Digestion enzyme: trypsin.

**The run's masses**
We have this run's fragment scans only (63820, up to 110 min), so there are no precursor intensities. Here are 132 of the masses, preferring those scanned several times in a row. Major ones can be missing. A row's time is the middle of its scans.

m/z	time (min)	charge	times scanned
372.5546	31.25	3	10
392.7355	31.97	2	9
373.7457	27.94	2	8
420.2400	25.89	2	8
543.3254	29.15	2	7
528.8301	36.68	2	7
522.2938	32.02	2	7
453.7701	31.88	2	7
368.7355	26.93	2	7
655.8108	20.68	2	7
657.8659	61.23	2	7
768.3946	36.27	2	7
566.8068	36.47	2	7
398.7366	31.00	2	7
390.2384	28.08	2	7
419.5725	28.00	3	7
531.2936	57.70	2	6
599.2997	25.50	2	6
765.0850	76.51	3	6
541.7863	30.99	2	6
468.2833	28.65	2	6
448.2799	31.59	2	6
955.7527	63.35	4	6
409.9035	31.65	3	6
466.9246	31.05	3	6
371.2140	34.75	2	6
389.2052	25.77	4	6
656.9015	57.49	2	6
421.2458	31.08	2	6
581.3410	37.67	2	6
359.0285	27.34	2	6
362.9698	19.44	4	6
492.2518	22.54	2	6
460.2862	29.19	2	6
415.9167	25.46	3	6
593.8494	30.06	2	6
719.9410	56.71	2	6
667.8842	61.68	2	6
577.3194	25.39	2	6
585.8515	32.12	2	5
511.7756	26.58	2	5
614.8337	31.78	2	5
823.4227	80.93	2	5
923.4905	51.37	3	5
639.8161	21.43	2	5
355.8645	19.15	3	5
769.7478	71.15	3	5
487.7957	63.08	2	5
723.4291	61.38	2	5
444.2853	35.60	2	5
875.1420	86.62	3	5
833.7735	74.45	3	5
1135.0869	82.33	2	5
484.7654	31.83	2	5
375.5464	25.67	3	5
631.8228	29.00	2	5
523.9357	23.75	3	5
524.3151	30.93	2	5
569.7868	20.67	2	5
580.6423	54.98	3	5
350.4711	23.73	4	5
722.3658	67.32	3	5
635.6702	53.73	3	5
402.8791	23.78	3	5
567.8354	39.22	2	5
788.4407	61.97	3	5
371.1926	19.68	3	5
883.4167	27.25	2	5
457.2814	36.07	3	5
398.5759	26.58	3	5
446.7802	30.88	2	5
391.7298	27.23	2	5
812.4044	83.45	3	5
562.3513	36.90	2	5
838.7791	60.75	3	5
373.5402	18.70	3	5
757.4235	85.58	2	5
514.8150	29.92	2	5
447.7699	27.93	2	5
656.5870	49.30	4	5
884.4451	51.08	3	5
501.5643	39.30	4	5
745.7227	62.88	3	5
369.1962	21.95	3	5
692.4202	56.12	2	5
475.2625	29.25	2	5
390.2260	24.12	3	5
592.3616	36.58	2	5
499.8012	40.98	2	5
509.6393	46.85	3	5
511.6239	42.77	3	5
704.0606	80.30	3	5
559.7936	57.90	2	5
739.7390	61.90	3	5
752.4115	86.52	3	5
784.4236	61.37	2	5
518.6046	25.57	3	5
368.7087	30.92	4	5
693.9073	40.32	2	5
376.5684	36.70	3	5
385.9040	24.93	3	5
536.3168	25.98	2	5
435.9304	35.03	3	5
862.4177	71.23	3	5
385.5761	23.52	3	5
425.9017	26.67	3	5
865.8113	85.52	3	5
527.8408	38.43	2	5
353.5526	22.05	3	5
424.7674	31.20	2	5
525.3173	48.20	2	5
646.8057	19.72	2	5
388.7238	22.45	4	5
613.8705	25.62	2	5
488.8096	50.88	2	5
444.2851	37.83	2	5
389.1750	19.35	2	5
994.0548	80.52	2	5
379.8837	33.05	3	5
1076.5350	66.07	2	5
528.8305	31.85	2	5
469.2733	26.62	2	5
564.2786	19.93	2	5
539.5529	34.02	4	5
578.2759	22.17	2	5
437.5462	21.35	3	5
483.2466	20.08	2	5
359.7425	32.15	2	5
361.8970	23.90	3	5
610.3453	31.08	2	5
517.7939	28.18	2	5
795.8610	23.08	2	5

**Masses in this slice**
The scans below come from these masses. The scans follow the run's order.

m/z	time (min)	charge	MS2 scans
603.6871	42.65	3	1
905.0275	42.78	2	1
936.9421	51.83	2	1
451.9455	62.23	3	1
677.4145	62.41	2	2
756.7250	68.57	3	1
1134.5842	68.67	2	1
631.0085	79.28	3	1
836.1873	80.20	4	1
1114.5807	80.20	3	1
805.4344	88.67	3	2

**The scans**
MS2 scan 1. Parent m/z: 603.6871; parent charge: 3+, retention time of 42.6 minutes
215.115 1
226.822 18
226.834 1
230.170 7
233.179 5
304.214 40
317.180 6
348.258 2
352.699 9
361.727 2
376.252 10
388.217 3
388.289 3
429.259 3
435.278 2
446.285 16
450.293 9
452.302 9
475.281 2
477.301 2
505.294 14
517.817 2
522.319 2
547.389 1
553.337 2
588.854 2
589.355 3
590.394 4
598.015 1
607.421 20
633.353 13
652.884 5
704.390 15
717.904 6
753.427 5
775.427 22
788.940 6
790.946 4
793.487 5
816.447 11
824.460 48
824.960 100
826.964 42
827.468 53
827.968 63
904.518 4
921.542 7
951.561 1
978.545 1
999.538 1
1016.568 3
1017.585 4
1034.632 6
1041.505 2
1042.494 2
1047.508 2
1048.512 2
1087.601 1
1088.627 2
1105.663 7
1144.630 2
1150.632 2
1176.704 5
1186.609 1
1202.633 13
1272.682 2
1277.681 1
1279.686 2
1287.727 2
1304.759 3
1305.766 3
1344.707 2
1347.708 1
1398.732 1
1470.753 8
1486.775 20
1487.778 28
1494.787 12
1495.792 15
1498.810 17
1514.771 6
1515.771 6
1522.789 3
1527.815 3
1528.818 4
Proposed peptide: (tmtpro)-AEQAALQADK(tmtpro)R
Match confidence: high, 99%
Assignments: 304.214 y2(2+); 348.258 a1; 361.727 y3(2+); 376.252 b1; 477.301 a2; 505.294 b2; 517.817 y6(2+); 553.337 y7(2+); 588.854 y8(2+); 590.394 y2-17; 598.015 p-17(3+); 607.421 y2; 633.353 b3; 652.884 y9(2+); 704.390 b4; 775.427 b5; 793.487 y4; 904.518 y5-17; 921.542 y5; 999.538 b7-17; 1016.568 b7; 1034.632 y6; 1087.601 b8; 1105.663 y7; 1176.704 y8; 1202.633 b9; 1287.727 y9-17; 1304.759 y9; 1305.766 y9 iso1

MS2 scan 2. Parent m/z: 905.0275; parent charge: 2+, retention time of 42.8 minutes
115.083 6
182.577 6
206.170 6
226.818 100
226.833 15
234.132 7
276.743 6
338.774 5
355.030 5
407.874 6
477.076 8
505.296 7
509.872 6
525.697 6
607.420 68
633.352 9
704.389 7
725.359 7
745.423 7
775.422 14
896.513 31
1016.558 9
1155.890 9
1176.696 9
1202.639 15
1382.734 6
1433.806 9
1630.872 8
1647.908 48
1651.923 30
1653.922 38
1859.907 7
Same neutral mass as scan 1, at another charge and at about the same time. Shared peaks include that scan's b2, b3, b4, b5, b7, b9, y2 and y8.
Proposed peptide: (tmtpro)-AEQAALQADK(tmtpro)R
Match confidence: high, 99%
Assignments: 505.296 b2; 607.420 y2; 633.352 b3; 704.389 b4; 775.422 b5; 896.513 p-17(2+); 1016.558 b7; 1176.696 y8; 1202.639 b9; 1433.806 y10

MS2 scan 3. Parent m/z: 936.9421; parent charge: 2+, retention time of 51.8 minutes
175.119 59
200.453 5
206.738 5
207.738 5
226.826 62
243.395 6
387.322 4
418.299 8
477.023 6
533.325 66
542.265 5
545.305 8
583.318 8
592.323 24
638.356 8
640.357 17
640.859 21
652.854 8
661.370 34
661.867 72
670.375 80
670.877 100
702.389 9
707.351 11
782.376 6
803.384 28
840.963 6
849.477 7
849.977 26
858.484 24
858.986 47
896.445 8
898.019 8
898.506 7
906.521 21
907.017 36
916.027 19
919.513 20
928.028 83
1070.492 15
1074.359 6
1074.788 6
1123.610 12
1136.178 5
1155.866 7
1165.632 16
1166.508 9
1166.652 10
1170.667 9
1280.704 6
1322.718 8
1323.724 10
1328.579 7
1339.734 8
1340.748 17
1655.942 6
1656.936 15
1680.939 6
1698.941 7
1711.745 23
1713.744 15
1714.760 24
Proposed peptide: (tmtpro)-SAEDFTDEEQIER
Match confidence: fairly high, 90%
Assignments: 175.119 y1; 545.305 y4; 592.323 b3; 707.351 b4; 803.384 y6; 1070.492 b7; 1328.579 b9

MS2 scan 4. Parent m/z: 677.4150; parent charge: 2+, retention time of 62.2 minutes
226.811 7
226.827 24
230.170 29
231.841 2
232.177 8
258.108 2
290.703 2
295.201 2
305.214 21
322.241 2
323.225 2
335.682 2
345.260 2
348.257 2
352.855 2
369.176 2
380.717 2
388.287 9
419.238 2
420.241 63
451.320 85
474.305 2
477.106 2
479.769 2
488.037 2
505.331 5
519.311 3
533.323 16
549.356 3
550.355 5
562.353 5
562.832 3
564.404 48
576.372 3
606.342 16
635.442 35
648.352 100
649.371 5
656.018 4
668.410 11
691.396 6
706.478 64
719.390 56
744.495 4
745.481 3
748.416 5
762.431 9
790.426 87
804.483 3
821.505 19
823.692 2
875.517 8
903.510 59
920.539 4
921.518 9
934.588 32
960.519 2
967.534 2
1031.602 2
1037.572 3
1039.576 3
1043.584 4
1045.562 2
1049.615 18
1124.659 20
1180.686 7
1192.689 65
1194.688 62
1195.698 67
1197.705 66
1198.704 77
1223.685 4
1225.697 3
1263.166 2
Proposed peptide: (tmtpro)-DLDAALK(tmtpro)
Match confidence: medium, 65%
Other contenders: (tmtpro)-DLDAAIK(tmtpro) (very low, 30%)
Leucine and isoleucine cannot be told apart here.
Assignments, assuming the first: 258.108 internal DAA; 305.214 tag ion; 420.241 b1; 451.320 y1; 505.331 a2; 533.323 b2; 564.404 y2; 635.442 y3; 648.352 b3; 668.410 p-18(2+); 691.396 a4; 706.478 y4; 719.390 b4; 762.431 a5; 790.426 b5; 804.483 y5-17; 821.505 y5; 875.517 a6; 903.510 b6; 934.588 y6

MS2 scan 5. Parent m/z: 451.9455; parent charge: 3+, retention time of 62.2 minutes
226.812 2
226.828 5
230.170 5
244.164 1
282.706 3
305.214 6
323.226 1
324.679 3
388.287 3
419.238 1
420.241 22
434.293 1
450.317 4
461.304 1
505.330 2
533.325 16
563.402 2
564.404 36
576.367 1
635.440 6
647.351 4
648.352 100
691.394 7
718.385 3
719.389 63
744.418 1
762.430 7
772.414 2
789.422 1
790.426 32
Proposed peptide: (tmtpro)-DLDAALK(tmtpro)
Match confidence: medium, 65%
Other contenders: (tmtpro)-DLDAAIK(tmtpro) (very low, 30%)
Leucine and isoleucine cannot be told apart here.
Assignments, assuming the first: 282.706 y2(2+); 305.214 tag ion; 420.241 b1; 434.293 y1-17; 505.330 a2; 533.325 b2; 564.404 y2; 635.440 y3; 648.352 b3; 691.394 a4; 719.389 b4; 762.430 a5; 772.414 b5-18; 790.426 b5

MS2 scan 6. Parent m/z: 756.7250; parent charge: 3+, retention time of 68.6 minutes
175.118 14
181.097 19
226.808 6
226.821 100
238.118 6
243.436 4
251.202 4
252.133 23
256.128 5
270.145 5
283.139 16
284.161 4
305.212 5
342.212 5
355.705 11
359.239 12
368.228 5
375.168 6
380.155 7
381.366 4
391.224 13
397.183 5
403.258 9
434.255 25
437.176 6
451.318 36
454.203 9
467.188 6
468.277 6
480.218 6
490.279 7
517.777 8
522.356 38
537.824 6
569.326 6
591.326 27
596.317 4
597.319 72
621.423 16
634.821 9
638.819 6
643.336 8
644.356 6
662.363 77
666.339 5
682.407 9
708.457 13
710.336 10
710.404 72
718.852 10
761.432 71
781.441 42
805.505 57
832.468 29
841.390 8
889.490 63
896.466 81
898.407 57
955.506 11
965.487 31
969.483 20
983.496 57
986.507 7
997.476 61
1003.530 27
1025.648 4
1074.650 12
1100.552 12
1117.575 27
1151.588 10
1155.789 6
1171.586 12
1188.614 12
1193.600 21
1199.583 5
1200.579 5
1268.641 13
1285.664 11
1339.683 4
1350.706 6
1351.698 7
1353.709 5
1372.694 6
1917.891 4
Proposed peptide: (tmtpro)-EYLADSPANNGAVATMAIR
Match confidence: high, 99%
Assignments: 175.118 y1; 238.118 internal SPA-18; 256.128 internal SPA; 283.139 internal PAN; 305.212 tag ion; 342.212 y3-17; 359.239 y3; 375.168 internal ATMA; 397.183 internal PANN; 434.255 b1; 454.203 internal PANNG; 490.279 y4; 569.326 a2; 591.326 y5; 597.319 b2; 634.821 y13-17(2+); 643.336 y13(2+); 644.356 y6-18; 662.363 y6; 682.407 a3; 710.404 b3; 761.432 y7; 781.441 b4; 832.468 y8; 889.490 y9; 896.466 b5; 955.506 a6; 965.487 b6-18; 983.496 b6; 986.507 y10-17; 1003.530 y10; 1100.552 y11-17; 1117.575 y11; 1151.588 b8; 1171.586 y12-17; 1188.614 y12; 1268.641 y13-17; 1285.664 y13; 1372.694 y14

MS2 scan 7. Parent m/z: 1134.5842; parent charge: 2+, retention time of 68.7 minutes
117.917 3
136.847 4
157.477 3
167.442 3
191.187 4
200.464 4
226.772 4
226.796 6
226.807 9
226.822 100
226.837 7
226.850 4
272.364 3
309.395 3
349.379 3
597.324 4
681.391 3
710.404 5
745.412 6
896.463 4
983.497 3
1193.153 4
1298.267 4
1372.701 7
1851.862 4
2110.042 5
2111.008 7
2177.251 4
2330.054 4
The same neutral mass as scan 6, at another charge and at about the same time. The peaks in common include that scan's b2, b3, b5, b6 and y14.
Proposed peptide: (tmtpro)-EYLADSPANNGAVATMAIR
Match confidence: low, 60%
Assignments: 597.324 b2; 710.404 b3; 896.463 b5; 983.497 b6; 1372.701 y14

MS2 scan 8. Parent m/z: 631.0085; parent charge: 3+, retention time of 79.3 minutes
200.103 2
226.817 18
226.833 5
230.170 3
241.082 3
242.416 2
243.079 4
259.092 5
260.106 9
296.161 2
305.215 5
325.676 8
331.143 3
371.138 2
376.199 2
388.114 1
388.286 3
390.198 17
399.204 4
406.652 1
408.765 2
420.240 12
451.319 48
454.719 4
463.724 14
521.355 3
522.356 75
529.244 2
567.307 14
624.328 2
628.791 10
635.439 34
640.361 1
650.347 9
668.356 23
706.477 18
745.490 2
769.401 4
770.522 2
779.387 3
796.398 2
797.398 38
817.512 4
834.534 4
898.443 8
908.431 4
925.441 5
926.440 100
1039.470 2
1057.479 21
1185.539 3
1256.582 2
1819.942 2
Proposed peptide: (tmtpro)-DFTEEMQALAK(tmtpro)
Match confidence: high, 99%
Assignments: 200.103 internal QA; 241.082 internal EE-18; 259.092 internal EE; 260.106 internal MQ; 305.215 tag ion; 331.143 internal MQA; 420.240 b1; 451.319 y1; 522.356 y2; 567.307 b2; 635.439 y3; 640.361 a3; 650.347 b3-18; 668.356 b3; 706.477 y4; 769.401 a4; 779.387 b4-18; 797.398 b4; 817.512 y5-17; 834.534 y5; 898.443 a5; 908.431 b5-18; 926.440 b5; 1039.470 b6-18; 1057.479 b6; 1185.539 b7; 1256.582 b8

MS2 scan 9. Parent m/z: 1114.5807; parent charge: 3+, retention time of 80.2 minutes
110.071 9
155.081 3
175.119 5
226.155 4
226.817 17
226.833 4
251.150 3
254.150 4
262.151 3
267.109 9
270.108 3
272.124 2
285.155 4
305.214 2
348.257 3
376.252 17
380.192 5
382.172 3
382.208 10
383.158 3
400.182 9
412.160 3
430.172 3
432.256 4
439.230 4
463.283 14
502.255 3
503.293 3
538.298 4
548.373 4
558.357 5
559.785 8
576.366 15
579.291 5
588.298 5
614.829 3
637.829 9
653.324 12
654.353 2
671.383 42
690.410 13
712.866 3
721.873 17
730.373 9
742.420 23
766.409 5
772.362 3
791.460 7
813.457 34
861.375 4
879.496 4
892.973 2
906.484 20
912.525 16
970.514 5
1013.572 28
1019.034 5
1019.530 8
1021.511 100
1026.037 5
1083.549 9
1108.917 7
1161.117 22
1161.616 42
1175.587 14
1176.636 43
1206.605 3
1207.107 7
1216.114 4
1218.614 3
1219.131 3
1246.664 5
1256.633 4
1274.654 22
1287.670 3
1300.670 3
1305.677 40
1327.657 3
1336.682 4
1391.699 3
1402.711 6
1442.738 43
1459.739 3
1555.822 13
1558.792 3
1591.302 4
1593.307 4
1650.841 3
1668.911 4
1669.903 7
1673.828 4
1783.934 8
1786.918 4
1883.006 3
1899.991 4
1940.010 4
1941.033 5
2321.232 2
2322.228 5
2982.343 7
Proposed peptide: (tmtpro)-ASINTDDPGVQGVDIIHEYTVAAPAAGLSR
Match confidence: high, 99%
Assignments: 110.071 imm. H; 155.081 internal PG; 175.119 y1; 251.150 internal IH; 254.150 internal PGV; 262.151 y2; 267.109 internal HE; 270.108 internal DPG; 272.124 internal GVD; 285.155 internal GVQ; 305.214 tag ion; 348.257 a1; 376.252 b1; 380.192 internal IHE; 382.208 internal PGVQ; 400.182 internal QGVD; 412.160 internal HEY-18; 430.172 internal HEY; 432.256 y4; 439.230 internal PGVQG; 463.283 b2; 503.293 y5; 538.298 internal PGVQGV; 548.373 a3; 558.357 b3-18; 576.366 b3; 654.353 y7-17; 671.383 y7; 690.410 b4; 712.866 y14-18(2+); 721.873 y14(2+); 742.420 y8; 791.460 b5; 813.457 y9; 906.484 b6; 912.525 y10; 970.514 y19(2+); 1013.572 y11; 1019.034 b17(2+); 1019.530 b17(2+) iso1; 1021.511 b7; 1026.037 y20-17(2+); 1083.549 b18(2+); 1161.117 y23(2+); 1161.616 y23(2+) iso1; 1175.587 b9; 1176.636 y12; 1206.605 b20-18(2+); 1207.107 b20-18(2+) iso1; 1246.664 a10; 1256.633 b10-18; 1274.654 b10; 1287.670 y13-18; 1300.670 b22(2+); 1305.677 y13; 1327.657 b23-17(2+); 1402.711 b11; 1442.738 y14; 1459.739 b12; 1555.822 y15; 1558.792 b13; 1668.911 y16; 1669.903 y16 iso1; 1673.828 b14; 1783.934 y17; 1786.918 b15; 1883.006 y18; 1899.991 b16; 1940.010 y19; 2321.232 y23; 2322.228 y23 iso1

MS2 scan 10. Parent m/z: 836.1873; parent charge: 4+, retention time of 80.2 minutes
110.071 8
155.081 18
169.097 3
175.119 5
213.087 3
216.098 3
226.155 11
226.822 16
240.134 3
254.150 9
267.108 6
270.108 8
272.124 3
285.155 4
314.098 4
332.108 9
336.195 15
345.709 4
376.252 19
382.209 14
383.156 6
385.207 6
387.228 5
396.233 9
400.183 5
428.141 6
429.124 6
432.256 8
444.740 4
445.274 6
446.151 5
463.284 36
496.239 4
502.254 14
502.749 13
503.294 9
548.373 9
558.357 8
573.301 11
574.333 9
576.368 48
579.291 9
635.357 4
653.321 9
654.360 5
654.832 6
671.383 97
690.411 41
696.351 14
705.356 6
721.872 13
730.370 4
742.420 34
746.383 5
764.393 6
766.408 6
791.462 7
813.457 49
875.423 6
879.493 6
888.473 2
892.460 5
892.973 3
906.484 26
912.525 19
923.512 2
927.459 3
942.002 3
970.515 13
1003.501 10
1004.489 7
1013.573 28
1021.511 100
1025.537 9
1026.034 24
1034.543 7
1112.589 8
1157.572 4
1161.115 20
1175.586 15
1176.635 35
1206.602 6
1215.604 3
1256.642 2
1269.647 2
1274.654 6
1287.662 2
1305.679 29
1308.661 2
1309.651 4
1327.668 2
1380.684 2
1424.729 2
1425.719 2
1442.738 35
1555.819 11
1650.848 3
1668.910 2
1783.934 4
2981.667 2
Same neutral mass as scan 9, at another charge and at about the same time. Recurring here: that scan's y13, y14, y14(2+), y15, y16, y17, y19(2+) and y23(2+).
Proposed peptide: (tmtpro)-ASINTDDPGVQGVDIIHEYTVAAPAAGLSR
Match confidence: high, 99%
Assignments: 110.071 imm. H; 155.081 internal PG; 169.097 internal AP; 175.119 y1; 213.087 internal DP; 216.098 internal NT; 240.134 internal AAP; 254.150 internal PGV; 267.108 internal HE; 270.108 internal DPG; 272.124 internal GVD; 285.155 internal GVQ; 314.098 internal TDD-18; 332.108 internal TDD; 336.195 y7(2+); 376.252 b1; 382.209 internal PGVQ; 385.207 internal GVDI; 400.183 internal QGVD; 432.256 y4; 445.274 b2-18; 446.151 internal NTDD; 463.284 b2; 503.294 y5; 548.373 a3; 558.357 b3-18; 574.333 y6; 576.368 b3; 654.360 y7-17; 671.383 y7; 690.411 b4; 721.872 y14(2+); 742.420 y8; 791.462 b5; 813.457 y9; 888.473 b6-18; 906.484 b6; 912.525 y10; 942.002 y18(2+); 970.515 y19(2+); 1003.501 b7-18; 1004.489 b7-17; 1013.573 y11; 1021.511 b7; 1025.537 y20-18(2+); 1026.034 y20-17(2+); 1034.543 y20(2+); 1112.589 y22(2+); 1157.572 b9-18; 1161.115 y23(2+); 1175.586 b9; 1176.635 y12; 1206.602 b20-18(2+); 1215.604 b20(2+); 1256.642 b10-18; 1274.654 b10; 1287.662 y13-18; 1305.679 y13; 1327.668 b23-17(2+); 1424.729 y14-18; 1425.719 y14-17; 1442.738 y14; 1555.819 y15; 1668.910 y16; 1783.934 y17

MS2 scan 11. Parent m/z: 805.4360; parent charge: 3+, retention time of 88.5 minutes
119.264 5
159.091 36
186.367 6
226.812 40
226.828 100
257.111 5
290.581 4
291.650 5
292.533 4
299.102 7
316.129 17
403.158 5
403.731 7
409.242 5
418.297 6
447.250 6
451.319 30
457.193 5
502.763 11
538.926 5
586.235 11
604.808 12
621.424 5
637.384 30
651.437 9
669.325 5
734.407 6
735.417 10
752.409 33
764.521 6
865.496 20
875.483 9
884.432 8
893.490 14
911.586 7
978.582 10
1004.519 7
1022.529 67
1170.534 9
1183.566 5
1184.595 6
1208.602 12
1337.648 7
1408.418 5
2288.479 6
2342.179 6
Proposed peptide: (tmtpro)-LTTDASEWEVLLDGEK(tmtpro)
Match confidence: high, 99%
Assignments: 159.091 imm. W; 316.129 internal EW; 403.158 internal SEW; 418.297 b1; 451.319 y1; 637.384 y3; 734.407 y4-18; 735.417 b4; 752.409 y4; 865.496 y5; 875.483 b6-18; 893.490 b6; 978.582 y6; 1004.519 b7-18; 1022.529 b7; 1208.602 b8; 1337.648 b9

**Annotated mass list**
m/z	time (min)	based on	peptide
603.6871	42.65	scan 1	(tmtpro)-AEQAALQADK(tmtpro)R
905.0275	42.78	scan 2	(tmtpro)-AEQAALQADK(tmtpro)R
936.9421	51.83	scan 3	(tmtpro)-SAEDFTDEEQIER
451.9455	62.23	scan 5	(tmtpro)-DLDAALK(tmtpro) (I or L uncertain)
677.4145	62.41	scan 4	(tmtpro)-DLDAALK(tmtpro) (I or L uncertain)
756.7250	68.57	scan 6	(tmtpro)-EYLADSPANNGAVATMAIR
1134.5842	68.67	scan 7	(tmtpro)-EYLADSPANNGAVATMAIR (uncertain)
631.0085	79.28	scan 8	(tmtpro)-DFTEEMQALAK(tmtpro)
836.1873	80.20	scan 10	(tmtpro)-ASINTDDPGVQGVDIIHEYTVAAPAAGLSR
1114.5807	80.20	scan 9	(tmtpro)-ASINTDDPGVQGVDIIHEYTVAAPAAGLSR
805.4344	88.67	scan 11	(tmtpro)-LTTDASEWEVLLDGEK(tmtpro)